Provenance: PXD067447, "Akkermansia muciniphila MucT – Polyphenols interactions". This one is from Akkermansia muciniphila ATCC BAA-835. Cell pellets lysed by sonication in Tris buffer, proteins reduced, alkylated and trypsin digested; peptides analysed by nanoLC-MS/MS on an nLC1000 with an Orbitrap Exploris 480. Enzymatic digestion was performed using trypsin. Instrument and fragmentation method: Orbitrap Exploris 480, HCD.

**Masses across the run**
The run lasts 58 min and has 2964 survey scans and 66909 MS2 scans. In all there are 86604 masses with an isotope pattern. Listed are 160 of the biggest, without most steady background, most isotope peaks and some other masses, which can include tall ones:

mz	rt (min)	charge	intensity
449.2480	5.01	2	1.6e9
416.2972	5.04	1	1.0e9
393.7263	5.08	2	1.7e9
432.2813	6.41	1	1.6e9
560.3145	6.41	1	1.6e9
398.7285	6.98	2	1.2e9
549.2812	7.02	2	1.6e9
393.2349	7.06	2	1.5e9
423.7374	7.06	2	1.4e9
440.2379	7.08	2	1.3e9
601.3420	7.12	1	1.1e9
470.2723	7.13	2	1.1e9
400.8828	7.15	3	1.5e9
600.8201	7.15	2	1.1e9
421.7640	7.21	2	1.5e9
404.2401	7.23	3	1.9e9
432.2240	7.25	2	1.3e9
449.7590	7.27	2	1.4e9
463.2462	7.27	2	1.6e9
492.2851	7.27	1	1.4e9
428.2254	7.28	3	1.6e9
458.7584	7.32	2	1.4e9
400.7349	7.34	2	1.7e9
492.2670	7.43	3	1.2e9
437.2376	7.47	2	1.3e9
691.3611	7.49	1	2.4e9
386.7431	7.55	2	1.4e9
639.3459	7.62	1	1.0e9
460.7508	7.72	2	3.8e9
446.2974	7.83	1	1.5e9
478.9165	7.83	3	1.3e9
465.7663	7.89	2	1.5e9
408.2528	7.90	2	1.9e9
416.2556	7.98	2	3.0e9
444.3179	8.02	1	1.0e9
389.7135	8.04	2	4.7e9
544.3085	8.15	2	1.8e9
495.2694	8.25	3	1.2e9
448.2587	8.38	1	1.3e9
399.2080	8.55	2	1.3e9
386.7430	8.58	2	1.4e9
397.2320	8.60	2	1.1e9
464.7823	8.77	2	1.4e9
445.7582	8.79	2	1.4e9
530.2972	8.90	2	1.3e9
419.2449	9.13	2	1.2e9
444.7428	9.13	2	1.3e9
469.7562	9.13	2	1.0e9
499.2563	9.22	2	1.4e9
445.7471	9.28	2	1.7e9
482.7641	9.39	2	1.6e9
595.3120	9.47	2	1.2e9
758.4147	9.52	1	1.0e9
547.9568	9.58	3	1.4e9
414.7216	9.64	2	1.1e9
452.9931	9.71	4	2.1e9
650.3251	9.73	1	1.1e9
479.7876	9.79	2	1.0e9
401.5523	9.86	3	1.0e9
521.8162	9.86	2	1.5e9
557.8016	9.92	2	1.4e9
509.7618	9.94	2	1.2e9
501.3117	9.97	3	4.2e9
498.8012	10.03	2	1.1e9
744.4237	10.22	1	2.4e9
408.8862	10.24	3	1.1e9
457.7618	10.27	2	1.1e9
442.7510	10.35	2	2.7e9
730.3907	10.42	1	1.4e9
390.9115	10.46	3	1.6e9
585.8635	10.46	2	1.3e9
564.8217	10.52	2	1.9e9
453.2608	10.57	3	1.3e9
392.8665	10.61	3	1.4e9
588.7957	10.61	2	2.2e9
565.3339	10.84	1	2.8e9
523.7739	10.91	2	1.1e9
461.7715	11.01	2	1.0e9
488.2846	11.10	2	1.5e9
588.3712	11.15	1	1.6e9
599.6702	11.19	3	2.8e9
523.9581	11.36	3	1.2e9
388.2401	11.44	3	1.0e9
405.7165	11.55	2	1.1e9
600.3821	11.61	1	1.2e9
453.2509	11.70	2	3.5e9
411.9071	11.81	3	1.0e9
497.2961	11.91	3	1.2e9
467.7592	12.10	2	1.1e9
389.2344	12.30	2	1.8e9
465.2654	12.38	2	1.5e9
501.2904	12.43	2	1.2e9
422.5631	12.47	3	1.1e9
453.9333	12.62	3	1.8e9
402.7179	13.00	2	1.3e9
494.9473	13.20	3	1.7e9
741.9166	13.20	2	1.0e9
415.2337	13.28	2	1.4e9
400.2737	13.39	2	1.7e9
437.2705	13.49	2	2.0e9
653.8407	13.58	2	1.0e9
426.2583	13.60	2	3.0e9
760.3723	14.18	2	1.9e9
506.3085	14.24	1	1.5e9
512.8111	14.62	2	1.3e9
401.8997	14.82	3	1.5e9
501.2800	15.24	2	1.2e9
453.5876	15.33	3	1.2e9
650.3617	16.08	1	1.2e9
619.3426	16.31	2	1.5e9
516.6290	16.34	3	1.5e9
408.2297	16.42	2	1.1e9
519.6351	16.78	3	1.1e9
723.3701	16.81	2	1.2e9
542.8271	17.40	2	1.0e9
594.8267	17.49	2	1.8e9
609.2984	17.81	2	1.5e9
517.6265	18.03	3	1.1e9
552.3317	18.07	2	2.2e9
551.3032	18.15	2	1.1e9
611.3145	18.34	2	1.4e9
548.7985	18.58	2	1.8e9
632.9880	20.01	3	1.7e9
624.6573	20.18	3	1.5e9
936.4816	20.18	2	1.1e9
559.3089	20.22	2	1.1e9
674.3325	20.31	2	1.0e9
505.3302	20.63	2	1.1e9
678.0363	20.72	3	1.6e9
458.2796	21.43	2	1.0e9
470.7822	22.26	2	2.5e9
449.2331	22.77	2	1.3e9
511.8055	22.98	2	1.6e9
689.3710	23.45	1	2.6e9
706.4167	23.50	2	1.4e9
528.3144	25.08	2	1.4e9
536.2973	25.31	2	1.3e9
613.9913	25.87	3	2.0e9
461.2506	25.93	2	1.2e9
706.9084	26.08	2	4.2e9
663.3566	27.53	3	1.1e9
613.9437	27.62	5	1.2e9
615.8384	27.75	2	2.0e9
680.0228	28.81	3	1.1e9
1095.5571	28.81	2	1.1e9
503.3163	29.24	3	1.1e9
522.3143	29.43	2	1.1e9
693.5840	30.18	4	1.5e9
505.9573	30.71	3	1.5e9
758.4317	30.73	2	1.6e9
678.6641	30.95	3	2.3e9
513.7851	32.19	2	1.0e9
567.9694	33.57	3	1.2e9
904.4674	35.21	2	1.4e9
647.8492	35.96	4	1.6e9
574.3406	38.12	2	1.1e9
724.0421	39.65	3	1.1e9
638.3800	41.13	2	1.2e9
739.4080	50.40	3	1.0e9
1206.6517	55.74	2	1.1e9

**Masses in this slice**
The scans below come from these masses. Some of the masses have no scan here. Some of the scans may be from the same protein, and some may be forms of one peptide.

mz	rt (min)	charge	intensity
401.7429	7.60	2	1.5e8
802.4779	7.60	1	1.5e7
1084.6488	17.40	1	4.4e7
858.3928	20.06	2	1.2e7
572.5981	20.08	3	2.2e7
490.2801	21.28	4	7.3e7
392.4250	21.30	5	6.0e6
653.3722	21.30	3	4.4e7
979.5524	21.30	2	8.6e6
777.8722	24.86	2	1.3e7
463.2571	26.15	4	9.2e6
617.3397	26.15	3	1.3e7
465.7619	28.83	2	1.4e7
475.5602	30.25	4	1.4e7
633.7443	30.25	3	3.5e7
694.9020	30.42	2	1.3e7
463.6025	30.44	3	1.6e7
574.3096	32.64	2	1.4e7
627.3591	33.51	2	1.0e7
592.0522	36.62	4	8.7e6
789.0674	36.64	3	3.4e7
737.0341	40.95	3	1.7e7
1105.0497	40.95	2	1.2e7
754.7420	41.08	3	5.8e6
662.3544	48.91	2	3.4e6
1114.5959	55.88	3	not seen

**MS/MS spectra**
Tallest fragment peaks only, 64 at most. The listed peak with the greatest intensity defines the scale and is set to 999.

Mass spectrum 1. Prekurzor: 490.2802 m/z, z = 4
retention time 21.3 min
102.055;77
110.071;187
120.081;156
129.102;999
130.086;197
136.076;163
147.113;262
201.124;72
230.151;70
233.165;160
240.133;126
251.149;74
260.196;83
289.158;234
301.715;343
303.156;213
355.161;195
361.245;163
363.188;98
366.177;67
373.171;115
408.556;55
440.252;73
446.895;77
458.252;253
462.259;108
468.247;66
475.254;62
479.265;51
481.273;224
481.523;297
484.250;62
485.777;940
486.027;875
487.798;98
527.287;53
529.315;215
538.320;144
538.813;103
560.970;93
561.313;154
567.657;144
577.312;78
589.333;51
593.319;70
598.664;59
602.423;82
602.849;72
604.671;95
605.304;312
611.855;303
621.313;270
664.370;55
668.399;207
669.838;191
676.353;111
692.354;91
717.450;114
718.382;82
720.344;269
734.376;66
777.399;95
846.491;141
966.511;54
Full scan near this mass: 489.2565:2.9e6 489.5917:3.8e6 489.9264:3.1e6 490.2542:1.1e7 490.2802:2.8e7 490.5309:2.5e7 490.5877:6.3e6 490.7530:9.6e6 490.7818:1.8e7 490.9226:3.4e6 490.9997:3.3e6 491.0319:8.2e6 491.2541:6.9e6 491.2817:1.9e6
Assigned peaks: a1 at 102.055, imm H at 110.071, imm F at 120.081, y1-H2O at 129.102, y1-NH3 at 130.086, y1 at 147.113, a2 at 230.151, b2-H2O at 240.133, internal-IH at 251.149, y2 at 260.196, y5(2+) at 301.715, b5-H2O(2+) at 303.156, b3-H2O at 355.161, y3 at 361.245, internal-DIH at 366.177, b3 at 373.171, b4-H2O at 468.247, b8-NH3(2+) at 484.250, parent-H2O(4+) at 485.777, parent-NH3(4+) at 486.027, y8(2+) at 487.798, y13(3+) at 529.315, y9(2+) at 538.320, y14(3+) at 567.657, y5 at 602.423, y10-H2O(2+) at 602.849, b15(3+) at 604.671, b5-H2O at 605.304, y10(2+) at 611.855, y11(2+) at 668.399, b11-H2O(2+) at 669.838, y6 at 717.450, b6-H2O at 718.382, y7 at 846.491, b8-H2O at 966.511
Peptide: EKDIHLFTKEDLKTLK
Reliability: 99%
Probable second peptide in the scan: RFPGYATDVVTDK, 3+, precursor 490.25. Ions: y3 at 363.188, b4 at 458.252, b5 at 621.313, y6 at 676.353, b6 at 692.354, y7 at 777.399

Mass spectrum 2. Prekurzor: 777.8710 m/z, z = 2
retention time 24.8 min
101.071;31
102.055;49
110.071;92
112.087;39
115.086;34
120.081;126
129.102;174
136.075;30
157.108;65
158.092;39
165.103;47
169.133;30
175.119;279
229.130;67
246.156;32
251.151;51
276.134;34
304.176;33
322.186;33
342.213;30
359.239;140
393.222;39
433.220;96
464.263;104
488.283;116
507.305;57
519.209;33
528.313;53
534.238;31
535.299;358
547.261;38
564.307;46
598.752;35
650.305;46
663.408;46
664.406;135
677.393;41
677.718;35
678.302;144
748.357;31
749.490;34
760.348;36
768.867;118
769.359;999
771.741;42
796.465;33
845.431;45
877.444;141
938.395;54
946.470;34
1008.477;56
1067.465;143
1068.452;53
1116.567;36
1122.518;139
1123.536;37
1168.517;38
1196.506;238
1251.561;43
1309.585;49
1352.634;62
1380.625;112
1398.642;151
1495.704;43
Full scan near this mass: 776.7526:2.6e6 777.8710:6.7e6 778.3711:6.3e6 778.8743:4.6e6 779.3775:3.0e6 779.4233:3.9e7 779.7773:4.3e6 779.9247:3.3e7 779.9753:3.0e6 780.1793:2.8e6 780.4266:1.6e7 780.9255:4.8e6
Assigned peaks: imm E at 102.055, imm R-NH3 at 112.087, imm F at 120.081, imm Y at 136.075, y1-H2O at 157.108, y1-NH3 at 158.092, y1 at 175.119, y2-NH3 at 229.130, y2 at 246.156, b2 at 304.176, y3-NH3 at 342.213, y3 at 359.239, b3 at 433.220, y4 at 488.283, internal-PYEE at 519.209, b8(2+) at 534.238, b4 at 547.261, b9(2+) at 598.752, a5 at 650.305, b5 at 678.302, parent-H2O(2+) at 768.867, parent-NH3(2+) at 769.359, y7 at 877.444, y8 at 1008.477, b8 at 1067.465, y9 at 1122.518, b9 at 1196.506, y10 at 1251.561, b10 at 1309.585, a11 at 1352.634, b11 at 1380.625, y11 at 1398.642
Peptide: RFENMPYEEIAR
Reliability: 99%

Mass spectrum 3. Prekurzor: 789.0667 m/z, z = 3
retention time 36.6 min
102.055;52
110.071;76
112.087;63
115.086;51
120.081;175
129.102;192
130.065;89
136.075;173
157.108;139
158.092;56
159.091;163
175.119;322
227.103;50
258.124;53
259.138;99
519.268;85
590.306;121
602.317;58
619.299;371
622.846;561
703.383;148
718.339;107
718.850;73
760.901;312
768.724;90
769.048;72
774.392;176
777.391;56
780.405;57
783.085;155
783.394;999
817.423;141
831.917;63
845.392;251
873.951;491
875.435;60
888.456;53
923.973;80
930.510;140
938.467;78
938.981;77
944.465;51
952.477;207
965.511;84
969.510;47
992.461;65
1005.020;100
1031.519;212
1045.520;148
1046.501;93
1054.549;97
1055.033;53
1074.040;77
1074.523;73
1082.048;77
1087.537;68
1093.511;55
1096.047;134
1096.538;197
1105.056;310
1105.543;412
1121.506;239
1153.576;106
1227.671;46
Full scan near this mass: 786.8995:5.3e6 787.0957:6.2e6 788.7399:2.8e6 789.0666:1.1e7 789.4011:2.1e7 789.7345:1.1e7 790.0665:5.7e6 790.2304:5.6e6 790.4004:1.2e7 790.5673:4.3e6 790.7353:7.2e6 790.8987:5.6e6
Assigned peaks: imm E at 102.055, imm R-NH3 at 112.087, imm F at 120.081, y1-H2O at 157.108, y1-NH3 at 158.092, imm W at 159.091, y1 at 175.119, internal-EP at 227.103, y2-NH3 at 259.138, y4 at 519.268, y5 at 590.306, b4 at 619.299, y11(2+) at 622.846, y6 at 703.383, b11(2+) at 718.339, y13(2+) at 760.901, parent-NH3(3+) at 783.394, y7 at 817.423, b13(2+) at 831.917, b6 at 845.392, y15(2+) at 873.951, b14(2+) at 888.456, b15(2+) at 923.973, y8 at 930.510, y16(2+) at 938.467, b16(2+) at 952.477, b7 at 992.461, y17(2+) at 1031.519, b17(2+) at 1045.520, b18-NH3(2+) at 1087.537, a8 at 1093.511, b18(2+) at 1096.047, y18-NH3(2+) at 1096.538, y18(2+) at 1105.056, b8 at 1121.506, y11-NH3 at 1227.671
Peptide: RFWEPEFEGTRLNLAGWTR
Reliability: 99%

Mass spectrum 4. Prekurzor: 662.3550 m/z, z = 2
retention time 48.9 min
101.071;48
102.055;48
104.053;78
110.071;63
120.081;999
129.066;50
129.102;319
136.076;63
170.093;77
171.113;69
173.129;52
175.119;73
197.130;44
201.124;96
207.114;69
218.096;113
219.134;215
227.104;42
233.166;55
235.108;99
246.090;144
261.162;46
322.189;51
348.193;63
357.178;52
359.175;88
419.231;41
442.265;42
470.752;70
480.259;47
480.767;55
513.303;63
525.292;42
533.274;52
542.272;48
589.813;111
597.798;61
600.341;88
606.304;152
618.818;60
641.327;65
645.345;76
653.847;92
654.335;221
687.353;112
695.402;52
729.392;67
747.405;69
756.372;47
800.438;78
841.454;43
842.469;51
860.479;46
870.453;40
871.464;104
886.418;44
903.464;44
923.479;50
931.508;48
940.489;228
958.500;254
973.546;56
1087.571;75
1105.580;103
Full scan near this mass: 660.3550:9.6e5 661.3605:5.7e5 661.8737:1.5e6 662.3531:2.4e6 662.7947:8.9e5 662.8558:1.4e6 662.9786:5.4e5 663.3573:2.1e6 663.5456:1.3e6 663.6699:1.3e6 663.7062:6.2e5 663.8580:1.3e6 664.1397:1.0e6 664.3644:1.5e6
Assigned peaks: imm E at 102.055, imm M at 104.053, imm F at 120.081, y2-H2O at 201.124, internal-SF-CO at 207.114, a2 at 218.096, y2 at 219.134, internal-FL-CO at 233.166, internal-SF at 235.108, b2 at 246.090, internal-FL at 261.162, y3-H2O at 348.193, b3 at 359.175, internal-LASF at 419.231, internal-LKEA at 442.265, b9-H2O(2+) at 470.752, parent-NH3(2+) at 653.847, b6 at 687.353, b7 at 800.438, b8 at 871.464, b9-H2O at 940.489, b9 at 958.500, b10-H2O at 1087.571, b10 at 1105.580
Peptide: NMLKEALASFLS
Reliability: 99%

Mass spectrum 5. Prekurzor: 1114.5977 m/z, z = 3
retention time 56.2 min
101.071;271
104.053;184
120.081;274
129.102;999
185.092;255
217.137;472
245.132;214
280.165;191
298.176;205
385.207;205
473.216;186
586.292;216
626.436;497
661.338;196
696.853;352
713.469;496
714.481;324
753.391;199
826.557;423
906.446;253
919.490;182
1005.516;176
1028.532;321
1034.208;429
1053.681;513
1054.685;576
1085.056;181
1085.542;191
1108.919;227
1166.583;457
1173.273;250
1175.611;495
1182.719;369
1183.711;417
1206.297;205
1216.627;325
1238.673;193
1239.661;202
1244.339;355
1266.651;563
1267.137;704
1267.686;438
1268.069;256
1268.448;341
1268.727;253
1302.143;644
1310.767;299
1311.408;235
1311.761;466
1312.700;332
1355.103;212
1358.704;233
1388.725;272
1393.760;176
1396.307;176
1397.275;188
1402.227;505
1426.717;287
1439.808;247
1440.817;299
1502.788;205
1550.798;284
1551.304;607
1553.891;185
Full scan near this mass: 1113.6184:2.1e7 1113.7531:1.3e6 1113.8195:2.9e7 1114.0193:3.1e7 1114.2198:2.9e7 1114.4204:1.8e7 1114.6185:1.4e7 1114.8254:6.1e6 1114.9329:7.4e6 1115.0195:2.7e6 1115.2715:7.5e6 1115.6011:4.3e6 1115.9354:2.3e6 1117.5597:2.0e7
Assigned peaks: imm Q at 101.071, imm F at 120.081, internal-LPS-H2O at 280.165, internal-LPS at 298.176, internal-PSIS at 385.207, y7 at 906.446, y8 at 1005.516, y28(3+) at 1034.208, y19(2+) at 1085.056, parent-NH3(3+) at 1108.919, y20(2+) at 1166.583, y10 at 1175.611, y22(2+) at 1266.651, y23(2+) at 1302.143, y11 at 1312.700, y24(2+) at 1358.704, y25(2+) at 1402.227, y12 at 1426.717, y28(2+) at 1550.798, y28(2+) iso1 at 1551.304
Peptide: KLPSISLATVYNCLEALVNHGLVNQVNFER
Reliability: 90%

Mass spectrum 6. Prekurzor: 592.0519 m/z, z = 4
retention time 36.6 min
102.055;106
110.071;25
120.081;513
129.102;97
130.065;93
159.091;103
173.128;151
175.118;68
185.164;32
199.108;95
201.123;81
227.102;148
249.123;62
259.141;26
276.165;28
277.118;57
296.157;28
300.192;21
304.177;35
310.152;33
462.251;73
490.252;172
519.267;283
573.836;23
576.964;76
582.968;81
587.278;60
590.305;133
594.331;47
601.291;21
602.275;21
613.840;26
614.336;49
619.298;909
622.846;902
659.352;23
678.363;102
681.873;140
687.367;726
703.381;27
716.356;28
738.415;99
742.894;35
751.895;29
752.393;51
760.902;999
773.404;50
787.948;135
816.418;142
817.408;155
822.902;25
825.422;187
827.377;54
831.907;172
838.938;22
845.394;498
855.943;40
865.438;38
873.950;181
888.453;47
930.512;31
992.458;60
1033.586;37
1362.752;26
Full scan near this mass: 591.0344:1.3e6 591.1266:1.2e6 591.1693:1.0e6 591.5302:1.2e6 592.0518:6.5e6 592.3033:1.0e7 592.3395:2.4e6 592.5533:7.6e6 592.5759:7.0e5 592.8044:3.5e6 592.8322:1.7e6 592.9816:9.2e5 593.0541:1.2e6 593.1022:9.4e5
Same neutral mass as scan 3, in a different charge state and at about the same time. Recurring here: scan 3's y1, y4, y5, y6, y8, y11(2+), y13(2+) and y15(2+).
Assigned peaks: imm E at 102.055, imm F at 120.081, imm W at 159.091, y1 at 175.118, internal-EP-CO at 199.108, internal-EP at 227.102, internal-EF-CO at 249.123, y2-NH3 at 259.141, y2 at 276.165, internal-EF at 277.118, b2 at 304.177, b4(2+) at 310.152, y3 at 462.251, b3 at 490.252, y4 at 519.267, y15(3+) at 582.968, y5 at 590.305, y10(2+) at 594.331, b4-H2O at 601.291, b4-NH3 at 602.275, y11-H2O(2+) at 613.840, y11-NH3(2+) at 614.336, b4 at 619.298, y11(2+) at 622.846, y12-H2O(2+) at 678.363, y12(2+) at 687.367, y6 at 703.381, b5 at 716.356, y13-H2O(2+) at 751.895, y13-NH3(2+) at 752.393, y13(2+) at 760.902, y14-H2O(2+) at 816.418, b13-H2O(2+) at 822.902, y14(2+) at 825.422, b6-H2O at 827.377, b13(2+) at 831.907, b6 at 845.394, y15-NH3(2+) at 865.438, y15(2+) at 873.950, b14(2+) at 888.453, y8 at 930.512, b7 at 992.458
Peptide: RFWEPEFEGTRLNLAGWTR
Reliability: 99%

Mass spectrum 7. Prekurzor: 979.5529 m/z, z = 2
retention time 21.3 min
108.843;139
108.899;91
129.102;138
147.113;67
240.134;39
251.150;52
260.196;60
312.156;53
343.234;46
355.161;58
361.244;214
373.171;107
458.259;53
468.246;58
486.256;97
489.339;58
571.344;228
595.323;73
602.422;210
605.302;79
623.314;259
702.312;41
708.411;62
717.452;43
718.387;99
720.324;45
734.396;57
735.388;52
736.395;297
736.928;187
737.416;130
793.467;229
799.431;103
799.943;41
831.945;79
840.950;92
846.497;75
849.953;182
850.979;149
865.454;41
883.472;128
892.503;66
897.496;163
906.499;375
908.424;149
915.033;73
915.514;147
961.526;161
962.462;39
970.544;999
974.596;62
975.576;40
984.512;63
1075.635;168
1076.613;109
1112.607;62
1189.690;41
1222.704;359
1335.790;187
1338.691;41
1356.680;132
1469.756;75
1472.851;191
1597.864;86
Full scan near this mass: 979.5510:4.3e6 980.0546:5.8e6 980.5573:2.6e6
Same neutral mass as scan 1, in a different charge state and at about the same time. Shared peaks include that scan's b3, y1, y2, y3, y5, y6 and y7.
Assigned peaks: y1-H2O at 129.102, y1 at 147.113, b2-H2O at 240.134, internal-IH at 251.150, y2 at 260.196, y3-H2O at 343.234, b3-H2O at 355.161, y3 at 361.244, b3 at 373.171, a4 at 458.259, b4-H2O at 468.246, b4 at 486.256, y4 at 489.339, a5 at 595.323, y5 at 602.422, b5-H2O at 605.302, b5 at 623.314, y6 at 717.452, b6-H2O at 718.387, b12(2+) at 735.388, b6 at 736.395, y12(2+) at 736.928, y13(2+) at 793.467, b13(2+) at 799.431, b14-H2O(2+) at 840.950, y7 at 846.497, b14(2+) at 849.953, y14(2+) at 850.979, b7-H2O at 865.454, b7 at 883.472, b15-H2O(2+) at 897.496, b15(2+) at 906.499, y15(2+) at 915.033, parent-H2O(2+) at 970.544, y8 at 974.596, b8 at 984.512, y9 at 1075.635, b9 at 1112.607, y10 at 1222.704, y11 at 1335.790, b11 at 1356.680, b12 at 1469.756, y12 at 1472.851, b13 at 1597.864
Peptide: EKDIHLFTKEDLKTLK
Reliability: 99%

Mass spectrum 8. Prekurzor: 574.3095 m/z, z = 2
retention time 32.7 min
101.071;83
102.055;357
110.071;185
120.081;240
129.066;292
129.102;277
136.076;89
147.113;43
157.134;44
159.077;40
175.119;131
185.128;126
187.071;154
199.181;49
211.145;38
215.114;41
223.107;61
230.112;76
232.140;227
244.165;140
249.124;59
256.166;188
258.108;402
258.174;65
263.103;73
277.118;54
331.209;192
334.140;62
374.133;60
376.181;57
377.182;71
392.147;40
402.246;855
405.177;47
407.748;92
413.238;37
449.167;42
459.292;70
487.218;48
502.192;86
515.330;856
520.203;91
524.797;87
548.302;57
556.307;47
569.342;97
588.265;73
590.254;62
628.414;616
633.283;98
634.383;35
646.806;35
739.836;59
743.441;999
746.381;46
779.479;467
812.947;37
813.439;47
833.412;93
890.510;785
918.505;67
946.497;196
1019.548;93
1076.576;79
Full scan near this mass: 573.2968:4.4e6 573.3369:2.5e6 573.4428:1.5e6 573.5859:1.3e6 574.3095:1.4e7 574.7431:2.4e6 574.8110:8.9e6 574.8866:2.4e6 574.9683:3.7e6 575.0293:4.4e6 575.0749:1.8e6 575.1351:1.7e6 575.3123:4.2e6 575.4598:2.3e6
Assigned peaks: a2 at 101.071, imm E at 102.055, imm F at 120.081, b2 at 129.066, internal-IA-CO at 157.134, internal-GE-CO at 159.077, y1 at 175.119, internal-IA at 185.128, internal-GE at 187.071, y2-NH3 at 215.114, a3 at 230.112, y2 at 232.140, internal-EF-CO at 249.124, b3 at 258.108, internal-FD at 263.103, internal-EF at 277.118, y3 at 331.209, internal-GEF at 334.140, internal-EFD-H2O at 374.133, a4 at 377.182, internal-EFD at 392.147, y4 at 402.246, b4 at 405.177, internal-DLIA at 413.238, internal-GEFD at 449.167, b5-H2O at 502.192, y5 at 515.330, b5 at 520.203, y6 at 628.414, b6 at 633.283, y7 at 743.441, y8 at 890.510, y9 at 1019.548, y10 at 1076.576
Peptide: AGEFDLIAVGR
Reliability: 99%

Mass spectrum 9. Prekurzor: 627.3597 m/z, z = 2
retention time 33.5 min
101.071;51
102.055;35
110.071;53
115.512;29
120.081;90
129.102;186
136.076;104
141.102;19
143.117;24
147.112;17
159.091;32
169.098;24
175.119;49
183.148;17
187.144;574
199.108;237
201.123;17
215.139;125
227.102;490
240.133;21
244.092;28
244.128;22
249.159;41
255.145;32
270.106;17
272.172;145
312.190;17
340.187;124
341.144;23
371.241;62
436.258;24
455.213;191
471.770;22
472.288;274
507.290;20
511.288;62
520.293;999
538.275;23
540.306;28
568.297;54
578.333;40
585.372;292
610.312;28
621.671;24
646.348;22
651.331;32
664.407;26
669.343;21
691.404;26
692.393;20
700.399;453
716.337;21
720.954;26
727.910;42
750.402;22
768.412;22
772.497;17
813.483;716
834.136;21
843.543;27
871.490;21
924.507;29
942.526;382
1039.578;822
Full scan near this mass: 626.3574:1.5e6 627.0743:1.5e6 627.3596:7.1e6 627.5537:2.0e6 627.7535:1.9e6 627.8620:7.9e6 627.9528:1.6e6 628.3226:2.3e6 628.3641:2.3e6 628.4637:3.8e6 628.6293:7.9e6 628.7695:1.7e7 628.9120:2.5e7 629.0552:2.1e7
Assigned peaks: imm E at 102.055, y1 at 175.119, a2 at 187.144, internal-PE-CO at 199.108, internal-TV at 201.123, b2 at 215.139, internal-PE at 227.102, y2-NH3 at 255.145, y2 at 272.172, b3 at 312.190, internal-LPE at 340.187, y3 at 371.241, internal-PELD at 455.213, y8(2+) at 471.770, y4 at 472.288, y9-H2O(2+) at 511.288, y9(2+) at 520.293, internal-PELDI at 568.297, y5 at 585.372, b6-H2O at 651.331, b6 at 669.343, y6 at 700.399, y7 at 813.483, y8-H2O at 924.507, y8 at 942.526, y9 at 1039.578
Peptide: TLPELDITVPR
Reliability: 99%

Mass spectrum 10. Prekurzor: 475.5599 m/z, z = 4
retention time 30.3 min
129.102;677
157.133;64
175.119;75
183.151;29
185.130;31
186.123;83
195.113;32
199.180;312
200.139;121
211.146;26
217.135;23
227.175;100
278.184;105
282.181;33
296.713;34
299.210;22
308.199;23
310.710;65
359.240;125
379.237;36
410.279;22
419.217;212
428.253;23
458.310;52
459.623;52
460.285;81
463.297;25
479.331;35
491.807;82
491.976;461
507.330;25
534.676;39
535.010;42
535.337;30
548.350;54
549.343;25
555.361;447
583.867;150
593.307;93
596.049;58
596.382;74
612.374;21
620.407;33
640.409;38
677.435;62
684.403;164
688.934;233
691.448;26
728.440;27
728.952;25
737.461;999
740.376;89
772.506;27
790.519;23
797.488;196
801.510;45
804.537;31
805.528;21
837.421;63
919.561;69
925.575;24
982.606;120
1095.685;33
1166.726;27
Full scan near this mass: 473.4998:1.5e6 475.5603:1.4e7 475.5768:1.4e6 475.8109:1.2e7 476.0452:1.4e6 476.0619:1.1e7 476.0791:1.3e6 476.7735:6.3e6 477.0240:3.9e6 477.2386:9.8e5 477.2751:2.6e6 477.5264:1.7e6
Assigned peaks: internal-LA-CO at 157.133, y1 at 175.119, internal-PL-CO at 183.151, internal-LA at 185.130, internal-GK at 186.123, internal-PP at 195.113, a2 at 199.180, internal-AK at 200.139, internal-PL at 211.146, b2 at 227.175, y5(2+) at 278.184, internal-PLA at 282.181, internal-LGK at 299.210, internal-PPL at 308.199, b6(2+) at 310.710, y3 at 359.240, internal-PPLA at 379.237, internal-LAKP at 410.279, internal-GKLE at 428.253, y4 at 458.310, y13(3+) at 459.623, y8(2+) at 463.297, y9(2+) at 491.807, y14(3+) at 491.976, y15(3+) at 534.676, y15(3+) iso1 at 535.010, y10(2+) at 548.350, internal-PPLALG at 549.343, y5 at 555.361, y11(2+) at 583.867, y17(3+) at 596.049, y17(3+) iso1 at 596.382, b6 at 620.407, y12(2+) at 640.409, y6 at 684.403, y13(2+) at 688.934, y14-NH3(2+) at 728.952, y14(2+) at 737.461, y7 at 797.488, y15(2+) at 801.510, b8 at 804.537, y8 at 925.575, y9 at 982.606, y10 at 1095.685, y11 at 1166.726
Peptide: ILAKPPLALGKLEPVAIR
Reliability: 99%

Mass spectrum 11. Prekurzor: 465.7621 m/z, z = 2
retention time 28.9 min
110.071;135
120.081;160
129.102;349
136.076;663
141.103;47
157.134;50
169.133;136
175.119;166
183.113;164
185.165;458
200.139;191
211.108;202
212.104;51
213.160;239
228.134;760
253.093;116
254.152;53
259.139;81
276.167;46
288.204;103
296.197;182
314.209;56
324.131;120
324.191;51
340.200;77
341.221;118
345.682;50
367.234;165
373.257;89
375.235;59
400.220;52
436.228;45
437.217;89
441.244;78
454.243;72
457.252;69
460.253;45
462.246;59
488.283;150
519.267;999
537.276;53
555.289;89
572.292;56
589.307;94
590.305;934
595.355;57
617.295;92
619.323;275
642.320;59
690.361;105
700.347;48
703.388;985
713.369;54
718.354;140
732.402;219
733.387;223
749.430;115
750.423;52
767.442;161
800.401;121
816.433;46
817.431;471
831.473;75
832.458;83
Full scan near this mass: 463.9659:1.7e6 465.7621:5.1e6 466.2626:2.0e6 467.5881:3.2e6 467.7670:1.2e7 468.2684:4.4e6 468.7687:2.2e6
Against scan 3, this peptide measures about 1434.67 Da lighter. Recurring here: that scan's y1, y4, y5, y6 and y7.
Assigned peaks: y1 at 175.119, a2 at 200.139, b2-NH3 at 211.108, b2 at 228.134, y2-NH3 at 259.139, y2 at 276.167, b3-NH3 at 324.191, b3 at 341.221, parent-NH3(2+) at 457.252, y3 at 462.246, y4 at 519.267, y5-H2O at 572.292, y5 at 590.305, y6 at 703.388, y7-NH3 at 800.401, y7 at 817.431
Peptide: LNLAGWTR
Reliability: 99%

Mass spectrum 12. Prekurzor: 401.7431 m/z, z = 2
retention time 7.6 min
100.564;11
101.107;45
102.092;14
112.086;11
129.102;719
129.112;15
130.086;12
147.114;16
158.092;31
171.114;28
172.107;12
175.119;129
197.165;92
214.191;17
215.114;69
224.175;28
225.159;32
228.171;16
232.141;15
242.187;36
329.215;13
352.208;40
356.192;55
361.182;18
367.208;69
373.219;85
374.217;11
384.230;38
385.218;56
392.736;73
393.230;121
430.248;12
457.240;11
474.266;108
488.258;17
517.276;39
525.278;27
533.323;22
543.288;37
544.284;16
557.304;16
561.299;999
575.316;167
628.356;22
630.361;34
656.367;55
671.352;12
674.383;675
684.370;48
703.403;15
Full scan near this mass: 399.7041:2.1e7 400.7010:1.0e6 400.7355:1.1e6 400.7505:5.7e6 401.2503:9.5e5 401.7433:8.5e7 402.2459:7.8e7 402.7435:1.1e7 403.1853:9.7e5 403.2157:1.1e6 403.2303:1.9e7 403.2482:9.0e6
Assigned peaks: a1 at 101.107, imm R-NH3 at 112.086, y1-NH3 at 158.092, y1 at 175.119, a2 at 214.191, b2-H2O at 224.175, b2-NH3 at 225.159, b2 at 242.187, b3 at 329.215, y3-NH3 at 356.192, y3 at 373.219, parent-H2O(2+) at 392.736, parent-NH3(2+) at 393.230, y4-NH3 at 457.240, y4 at 474.266, y5-H2O at 543.288, y5 at 561.299, y6-H2O at 656.367, y6 at 674.383
Peptide: KLSTPTR
Reliability: 99%

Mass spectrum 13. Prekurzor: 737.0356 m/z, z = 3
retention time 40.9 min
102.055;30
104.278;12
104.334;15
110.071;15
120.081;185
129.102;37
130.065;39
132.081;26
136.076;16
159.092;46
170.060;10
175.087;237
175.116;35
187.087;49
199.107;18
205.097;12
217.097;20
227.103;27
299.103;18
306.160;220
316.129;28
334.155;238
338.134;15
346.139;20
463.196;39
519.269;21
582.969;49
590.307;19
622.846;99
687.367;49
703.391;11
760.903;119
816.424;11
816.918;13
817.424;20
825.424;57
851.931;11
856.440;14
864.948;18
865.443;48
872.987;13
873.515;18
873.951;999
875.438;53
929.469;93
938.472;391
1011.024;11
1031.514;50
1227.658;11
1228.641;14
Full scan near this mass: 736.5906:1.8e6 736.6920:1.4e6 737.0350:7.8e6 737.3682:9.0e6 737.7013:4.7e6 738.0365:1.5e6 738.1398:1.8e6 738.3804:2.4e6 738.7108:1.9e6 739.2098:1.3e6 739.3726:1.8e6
Against scan 3, this peptide measures about 156.09 Da lighter. Shared peaks include that scan's y5, y6, y7, y11(2+), y13(2+), y15(2+), y16(2+) and y17(2+). Shifted by that mass: scan 3's b4 to 463.196 (b3 here).
Assigned peaks: imm E at 102.055, imm F at 120.081, imm W at 159.092, y1 at 175.116, internal-EP-CO at 199.107, internal-EP at 227.103, a2 at 306.160, internal-WE at 316.129, b2 at 334.155, b3 at 463.196, y4 at 519.269, y15(3+) at 582.969, y5 at 590.307, y11(2+) at 622.846, y12(2+) at 687.367, y6 at 703.391, y13(2+) at 760.903, y14-H2O(2+) at 816.424, y14-NH3(2+) at 816.918, y7 at 817.424, y14(2+) at 825.424, y15-H2O(2+) at 864.948, y15-NH3(2+) at 865.443, y15(2+) at 873.951, y16-H2O(2+) at 929.469, y16(2+) at 938.472, y17(2+) at 1031.514, y11-NH3 at 1227.658
Peptide: FWEPEFEGTRLNLAGWTR
Reliability: 99%

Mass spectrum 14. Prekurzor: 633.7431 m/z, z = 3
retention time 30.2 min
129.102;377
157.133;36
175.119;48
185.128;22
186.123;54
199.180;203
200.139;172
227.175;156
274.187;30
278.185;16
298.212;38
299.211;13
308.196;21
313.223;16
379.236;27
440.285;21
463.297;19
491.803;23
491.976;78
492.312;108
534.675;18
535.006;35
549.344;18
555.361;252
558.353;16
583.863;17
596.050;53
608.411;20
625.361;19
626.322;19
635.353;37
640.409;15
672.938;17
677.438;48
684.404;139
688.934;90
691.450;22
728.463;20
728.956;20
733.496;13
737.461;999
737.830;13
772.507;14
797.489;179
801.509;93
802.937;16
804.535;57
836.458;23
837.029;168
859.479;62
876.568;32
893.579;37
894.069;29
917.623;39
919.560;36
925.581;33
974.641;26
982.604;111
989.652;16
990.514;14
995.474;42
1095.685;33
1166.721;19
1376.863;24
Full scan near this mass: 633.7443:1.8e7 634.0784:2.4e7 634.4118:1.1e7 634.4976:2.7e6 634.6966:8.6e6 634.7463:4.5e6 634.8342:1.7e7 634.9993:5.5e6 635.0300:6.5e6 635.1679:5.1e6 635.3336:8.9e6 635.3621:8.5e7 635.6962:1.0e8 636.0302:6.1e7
Same neutral mass as scan 10, at another charge and at about the same time. The peaks in common include scan 10's y11, y11(2+), y12(2+), y13(2+), y14(2+), y15(2+), y15(3+) and y17(3+).
Assigned peaks: internal-LA-CO at 157.133, y1 at 175.119, internal-LA at 185.128, internal-GK at 186.123, a2 at 199.180, internal-AK at 200.139, b2 at 227.175, y5(2+) at 278.185, b3 at 298.212, internal-PPL at 308.196, internal-LAK at 313.223, internal-PPLA at 379.236, y8(2+) at 463.297, y9(2+) at 491.803, y15(3+) at 534.675, internal-PPLALG at 549.344, y5 at 555.361, y16(3+) at 558.353, y11(2+) at 583.863, y17(3+) at 596.050, b12(2+) at 608.411, y12(2+) at 640.409, b13(2+) at 672.938, y6 at 684.404, y13(2+) at 688.934, y14-H2O(2+) at 728.463, b7 at 733.496, y14(2+) at 737.461, y7 at 797.489, y15(2+) at 801.509, b8 at 804.535, y16(2+) at 837.029, b9 at 917.623, y8 at 925.581, b10 at 974.641, y9 at 982.604, y10 at 1095.685, y11 at 1166.721, y13 at 1376.863
Peptide: ILAKPPLALGKLEPVAIR
Reliability: 99%

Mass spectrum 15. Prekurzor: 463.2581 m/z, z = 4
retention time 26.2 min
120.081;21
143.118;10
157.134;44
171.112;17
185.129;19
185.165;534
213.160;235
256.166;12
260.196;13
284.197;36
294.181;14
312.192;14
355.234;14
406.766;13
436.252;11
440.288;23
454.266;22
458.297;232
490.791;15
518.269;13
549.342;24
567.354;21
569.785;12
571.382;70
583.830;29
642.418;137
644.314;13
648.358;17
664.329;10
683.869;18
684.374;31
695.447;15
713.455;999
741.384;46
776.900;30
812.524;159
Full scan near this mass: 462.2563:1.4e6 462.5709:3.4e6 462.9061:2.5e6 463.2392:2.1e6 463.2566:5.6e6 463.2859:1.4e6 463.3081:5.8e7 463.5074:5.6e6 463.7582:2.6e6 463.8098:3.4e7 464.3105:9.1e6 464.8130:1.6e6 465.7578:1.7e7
Assigned peaks: a2 at 157.134, b2 at 185.129, y8(2+) at 490.791, y13(3+) at 518.269, y9(2+) at 583.830, y10(2+) at 648.358, y11(2+) at 683.869, y12(2+) at 741.384, y13(2+) at 776.900
Peptide: ALLADAEWAEKIRHAR
Reliability: 90%

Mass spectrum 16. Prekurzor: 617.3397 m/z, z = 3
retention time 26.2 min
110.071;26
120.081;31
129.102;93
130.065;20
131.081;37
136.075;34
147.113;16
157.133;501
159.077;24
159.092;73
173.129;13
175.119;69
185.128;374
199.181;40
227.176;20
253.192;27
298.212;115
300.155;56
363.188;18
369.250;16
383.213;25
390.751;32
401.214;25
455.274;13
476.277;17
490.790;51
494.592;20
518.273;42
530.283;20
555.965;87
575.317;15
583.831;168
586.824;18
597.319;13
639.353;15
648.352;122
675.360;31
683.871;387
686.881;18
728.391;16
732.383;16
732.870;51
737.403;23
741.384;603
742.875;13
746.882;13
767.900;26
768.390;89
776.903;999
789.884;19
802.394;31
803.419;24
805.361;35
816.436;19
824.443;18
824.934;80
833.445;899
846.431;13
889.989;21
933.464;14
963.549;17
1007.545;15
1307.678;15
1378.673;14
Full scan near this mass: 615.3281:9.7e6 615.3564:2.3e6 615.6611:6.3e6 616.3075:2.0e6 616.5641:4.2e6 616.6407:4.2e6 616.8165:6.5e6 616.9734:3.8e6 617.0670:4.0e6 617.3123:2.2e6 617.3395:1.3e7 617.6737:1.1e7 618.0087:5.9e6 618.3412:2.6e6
Same neutral mass as scan 15, at another charge and at about the same time. Shared peaks include scan 15's b2, y8(2+), y9(2+), y10(2+), y11(2+), y12(2+), y13(2+) and y13(3+).
Assigned peaks: imm H at 110.071, a2 at 157.133, imm W at 159.092, y1 at 175.119, b2 at 185.128, internal-LL-CO at 199.181, internal-LL at 227.176, b3 at 298.212, internal-LAD at 300.155, b4 at 369.250, y3 at 383.213, y6(2+) at 390.751, y7(2+) at 455.274, y8(2+) at 490.790, y13(3+) at 518.273, y14(3+) at 555.965, y9-NH3(2+) at 575.317, y9(2+) at 583.831, y10-H2O(2+) at 639.353, y10(2+) at 648.352, y11-NH3(2+) at 675.360, y11(2+) at 683.871, y12-H2O(2+) at 732.383, y12-NH3(2+) at 732.870, y12(2+) at 741.384, y13-H2O(2+) at 767.900, y13-NH3(2+) at 768.390, y13(2+) at 776.903, y14-H2O(2+) at 824.443, y14-NH3(2+) at 824.934, y14(2+) at 833.445, y15(2+) at 889.989, y8-NH3 at 963.549
Peptide: ALLADAEWAEKIRHAR
Reliability: 99%

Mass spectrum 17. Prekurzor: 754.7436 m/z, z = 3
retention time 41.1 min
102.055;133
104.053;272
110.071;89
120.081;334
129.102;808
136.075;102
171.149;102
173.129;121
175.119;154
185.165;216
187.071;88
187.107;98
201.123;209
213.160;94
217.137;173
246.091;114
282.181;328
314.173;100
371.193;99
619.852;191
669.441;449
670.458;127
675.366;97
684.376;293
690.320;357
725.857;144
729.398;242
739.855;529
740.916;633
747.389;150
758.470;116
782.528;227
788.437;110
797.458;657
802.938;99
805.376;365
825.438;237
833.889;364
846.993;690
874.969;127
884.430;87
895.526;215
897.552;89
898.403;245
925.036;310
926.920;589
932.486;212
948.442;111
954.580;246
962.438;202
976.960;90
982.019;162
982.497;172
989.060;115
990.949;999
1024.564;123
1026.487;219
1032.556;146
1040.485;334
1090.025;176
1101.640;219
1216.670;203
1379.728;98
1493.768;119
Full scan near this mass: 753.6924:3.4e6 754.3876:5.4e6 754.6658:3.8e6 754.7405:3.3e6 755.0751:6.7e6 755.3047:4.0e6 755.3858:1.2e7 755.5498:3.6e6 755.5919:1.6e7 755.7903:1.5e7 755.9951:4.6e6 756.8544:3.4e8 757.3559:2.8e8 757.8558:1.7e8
Assigned peaks: imm F at 120.081, imm Y at 136.075, a2 at 173.129, y1 at 175.119, b2 at 201.123, b3-H2O at 282.181, internal-VVD at 314.173, internal-VDVG at 371.193, y6 at 669.441, y13(2+) at 747.389, y7 at 782.528, y15(2+) at 825.438, y16(2+) at 874.969, y8 at 897.552, y17(2+) at 932.486, y9 at 954.580, y18(2+) at 982.019, y10 at 1101.640, y11 at 1216.670, y12 at 1379.728, y13 at 1493.768
Peptide: LSVVDVGVNYDFGDLPGLVKR
Reliability: 99%

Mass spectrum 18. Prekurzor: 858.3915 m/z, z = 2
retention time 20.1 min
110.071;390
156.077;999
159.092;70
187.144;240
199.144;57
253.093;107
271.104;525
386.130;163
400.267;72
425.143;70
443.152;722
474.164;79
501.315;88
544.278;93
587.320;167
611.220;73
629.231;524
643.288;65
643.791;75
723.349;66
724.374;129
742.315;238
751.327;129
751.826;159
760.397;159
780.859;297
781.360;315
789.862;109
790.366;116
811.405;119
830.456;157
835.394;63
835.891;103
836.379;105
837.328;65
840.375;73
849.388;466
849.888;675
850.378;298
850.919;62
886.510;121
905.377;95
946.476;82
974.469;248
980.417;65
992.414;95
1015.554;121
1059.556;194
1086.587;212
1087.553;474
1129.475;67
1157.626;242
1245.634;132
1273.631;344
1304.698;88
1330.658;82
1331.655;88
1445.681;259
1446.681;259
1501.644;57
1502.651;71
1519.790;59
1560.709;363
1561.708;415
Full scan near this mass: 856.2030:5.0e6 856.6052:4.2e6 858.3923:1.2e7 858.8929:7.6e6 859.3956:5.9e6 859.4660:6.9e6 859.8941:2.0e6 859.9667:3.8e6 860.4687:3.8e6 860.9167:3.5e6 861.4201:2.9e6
Assigned peaks: imm H at 110.071, y1 at 156.077, imm W at 159.092, a2 at 187.144, y2-H2O at 253.093, y2 at 271.104, y3 at 386.130, y4-H2O at 425.143, y4 at 443.152, internal-WGDD at 474.164, b9(2+) at 544.278, b5 at 587.320, y5-H2O at 611.220, y5 at 629.231, y10(2+) at 643.288, y10(2+) iso1 at 643.791, b12(2+) at 723.349, b6 at 724.374, y6 at 742.315, y12(2+) at 751.327, y12(2+) iso1 at 751.826, b13(2+) at 780.859, b13(2+) iso1 at 781.360, b7 at 811.405, parent-H2O(2+) at 849.388, parent-H2O(2+) iso1 at 849.888, y7 at 905.377, a8 at 946.476, b8 at 974.469, y8 at 992.414, a9 at 1059.556, b9 at 1087.553, y9 at 1129.475, a10 at 1245.634, b10 at 1273.631, b11 at 1330.658, b11 iso1 at 1331.655, b12 at 1445.681, b12 iso1 at 1446.681, y12 at 1501.644, y12 iso1 at 1502.651, b13 at 1560.709, b13 iso1 at 1561.708
Peptide: TISERHSYLWGDDH
Reliability: 99%

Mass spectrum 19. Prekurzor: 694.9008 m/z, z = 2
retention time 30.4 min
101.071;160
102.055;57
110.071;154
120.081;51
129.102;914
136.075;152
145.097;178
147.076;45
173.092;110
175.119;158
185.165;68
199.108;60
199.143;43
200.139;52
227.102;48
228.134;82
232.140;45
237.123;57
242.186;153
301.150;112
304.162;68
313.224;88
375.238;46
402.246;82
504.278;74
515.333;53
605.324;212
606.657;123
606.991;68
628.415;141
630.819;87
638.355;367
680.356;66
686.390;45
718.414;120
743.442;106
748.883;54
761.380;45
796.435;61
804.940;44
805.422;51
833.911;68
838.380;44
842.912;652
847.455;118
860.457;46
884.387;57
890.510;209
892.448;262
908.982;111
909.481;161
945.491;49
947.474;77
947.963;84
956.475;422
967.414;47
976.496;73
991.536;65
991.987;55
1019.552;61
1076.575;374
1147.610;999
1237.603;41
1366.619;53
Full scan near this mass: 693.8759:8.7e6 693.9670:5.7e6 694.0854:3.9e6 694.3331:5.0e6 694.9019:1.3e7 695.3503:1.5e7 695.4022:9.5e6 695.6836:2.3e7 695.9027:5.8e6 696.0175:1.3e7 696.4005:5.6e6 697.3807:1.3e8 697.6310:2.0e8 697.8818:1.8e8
Compared with scan 8, this peptide measures about 241.18 Da heavier. The peaks in common include that scan's y2, y4, y5, y6, y7, y8, y9 and y10. Shifted by that mass: that scan's b5 to 761.380 (b7 here).
Assigned peaks: imm E at 102.055, imm F at 120.081, y1 at 175.119, internal-AVG at 228.134, y2 at 232.140, b2 at 242.186, b3 at 313.224, y4 at 402.246, y5 at 515.333, y6 at 628.415, y12(2+) at 638.355, parent-NH3(2+) at 686.390, y7 at 743.442, b7 at 761.380, y8 at 890.510, y9 at 1019.552, y10 at 1076.575, y11 at 1147.610
Peptide: LKAGEFDLIAVGR
Reliability: 99%
Probable second peptide in the scan: TAQVPREYYEELTETVR, 3+, precursor 695.35. Ions: b2 at 173.092, b3 at 301.150, y3 at 375.238, y4 at 504.278, y5 at 605.324, y6 at 718.414, y7 at 847.455, y8 at 976.496, b11 at 1366.619

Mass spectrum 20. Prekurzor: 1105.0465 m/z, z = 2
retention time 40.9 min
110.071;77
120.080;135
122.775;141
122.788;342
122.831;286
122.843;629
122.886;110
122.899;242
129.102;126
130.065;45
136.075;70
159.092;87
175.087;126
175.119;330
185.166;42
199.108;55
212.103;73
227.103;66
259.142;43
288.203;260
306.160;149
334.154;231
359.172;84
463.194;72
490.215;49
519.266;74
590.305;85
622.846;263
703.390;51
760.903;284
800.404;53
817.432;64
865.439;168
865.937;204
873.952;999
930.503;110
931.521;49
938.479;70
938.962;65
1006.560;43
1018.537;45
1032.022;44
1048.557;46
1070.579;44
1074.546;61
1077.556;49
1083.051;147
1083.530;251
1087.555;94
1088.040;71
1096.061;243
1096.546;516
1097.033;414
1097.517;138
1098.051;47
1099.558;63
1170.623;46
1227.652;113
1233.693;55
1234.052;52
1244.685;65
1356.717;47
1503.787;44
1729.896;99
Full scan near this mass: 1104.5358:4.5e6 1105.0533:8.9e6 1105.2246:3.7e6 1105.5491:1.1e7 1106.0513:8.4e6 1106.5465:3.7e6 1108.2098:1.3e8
The same neutral mass as scan 13, in a different charge state and at about the same time. Shared peaks include that scan's y4, y5, y6, y7, y11(2+), y13(2+), y15(2+) and y16(2+).
Assigned peaks: imm F at 120.080, imm W at 159.092, y1 at 175.119, internal-EP-CO at 199.108, internal-EP at 227.103, y2-NH3 at 259.142, a2 at 306.160, b2 at 334.154, b3 at 463.194, y4 at 519.266, y5 at 590.305, y11(2+) at 622.846, y6 at 703.390, y13(2+) at 760.903, y7-NH3 at 800.404, y7 at 817.432, y15-NH3(2+) at 865.439, y15-NH3(2+) iso1 at 865.937, y15(2+) at 873.952, y16(2+) at 938.479, y11-NH3 at 1227.652, y11 at 1244.685, y12-NH3 at 1356.717, y13-NH3 at 1503.787
Peptide: FWEPEFEGTRLNLAGWTR
Reliability: 99%

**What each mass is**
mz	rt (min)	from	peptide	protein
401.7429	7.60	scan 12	KLSTPTR	NADH:flavin oxidoreductase/NADH oxidase (B2UNP8)
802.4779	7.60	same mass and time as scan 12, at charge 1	KLSTPTR	NADH:flavin oxidoreductase/NADH oxidase (B2UNP8)
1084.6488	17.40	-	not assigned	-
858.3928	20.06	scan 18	TISERHSYLWGDDH	Uncharacterized protein (B2UQ44)
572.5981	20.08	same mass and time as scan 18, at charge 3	TISERHSYLWGDDH	Uncharacterized protein (B2UQ44)
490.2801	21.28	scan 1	EKDIHLFTKEDLKTLK	NADH:flavin oxidoreductase/NADH oxidase (B2UNP8)
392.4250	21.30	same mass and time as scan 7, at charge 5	EKDIHLFTKEDLKTLK	NADH:flavin oxidoreductase/NADH oxidase (B2UNP8)
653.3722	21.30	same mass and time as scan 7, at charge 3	EKDIHLFTKEDLKTLK	NADH:flavin oxidoreductase/NADH oxidase (B2UNP8)
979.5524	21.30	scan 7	EKDIHLFTKEDLKTLK	NADH:flavin oxidoreductase/NADH oxidase (B2UNP8)
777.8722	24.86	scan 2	RFENMPYEEIAR	RNA polymerase, sigma-24 subunit, ECF subfamily (B2UN43)
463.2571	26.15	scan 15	ALLADAEWAEKIRHAR	NADH:flavin oxidoreductase/NADH oxidase (B2UNP8)
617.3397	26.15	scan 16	ALLADAEWAEKIRHAR	NADH:flavin oxidoreductase/NADH oxidase (B2UNP8)
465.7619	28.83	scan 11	LNLAGWTR	NADH:flavin oxidoreductase/NADH oxidase (B2UNP8)
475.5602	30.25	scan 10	ILAKPPLALGKLEPVAIR	cobT
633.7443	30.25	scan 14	ILAKPPLALGKLEPVAIR	cobT
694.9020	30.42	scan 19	LKAGEFDLIAVGR	NADH:flavin oxidoreductase/NADH oxidase (B2UNP8)
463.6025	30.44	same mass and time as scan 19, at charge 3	LKAGEFDLIAVGR	NADH:flavin oxidoreductase/NADH oxidase (B2UNP8)
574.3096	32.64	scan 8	AGEFDLIAVGR	NADH:flavin oxidoreductase/NADH oxidase (B2UNP8)
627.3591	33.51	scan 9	TLPELDITVPR	cobT
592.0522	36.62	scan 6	RFWEPEFEGTRLNLAGWTR	NADH:flavin oxidoreductase/NADH oxidase (B2UNP8)
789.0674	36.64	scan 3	RFWEPEFEGTRLNLAGWTR	NADH:flavin oxidoreductase/NADH oxidase (B2UNP8)
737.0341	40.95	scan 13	FWEPEFEGTRLNLAGWTR	NADH:flavin oxidoreductase/NADH oxidase (B2UNP8)
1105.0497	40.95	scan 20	FWEPEFEGTRLNLAGWTR	NADH:flavin oxidoreductase/NADH oxidase (B2UNP8)
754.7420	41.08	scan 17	LSVVDVGVNYDFGDLPGLVKR	cobT
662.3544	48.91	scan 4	NMLKEALASFLS	RNA polymerase, sigma-24 subunit, ECF subfamily (B2UN43)
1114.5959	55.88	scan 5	KLPSISLATVYNCLEALVNHGLVNQVNFER	Ferric uptake regulator, Fur family (B2UNV4)

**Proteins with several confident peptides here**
- Scans 1, 3, 6, 7, 8, 11, 12, 13, 15, 16, 19 and 20: 8 peptides of NADH:flavin oxidoreductase/NADH oxidase (Amuc_1951, B2UNP8). These scans cover residues 12-18, 264-282 and 323-367 of its 367 residues.
- Scans 2 and 4: 2 peptides of RNA polymerase, sigma-24 subunit, ECF subfamily (Amuc_1836, B2UN43). These scans cover residues 157-168 and 186-197 of its 197 residues.
- Scans 9, 10, 14 and 17: 3 peptides of Nicotinate-nucleotide--dimethylbenzimidazole phosphoribosyltransferase (cobT, B2UM55). These scans cover residues 23-40, 104-124 and 336-346 of its 346 residues.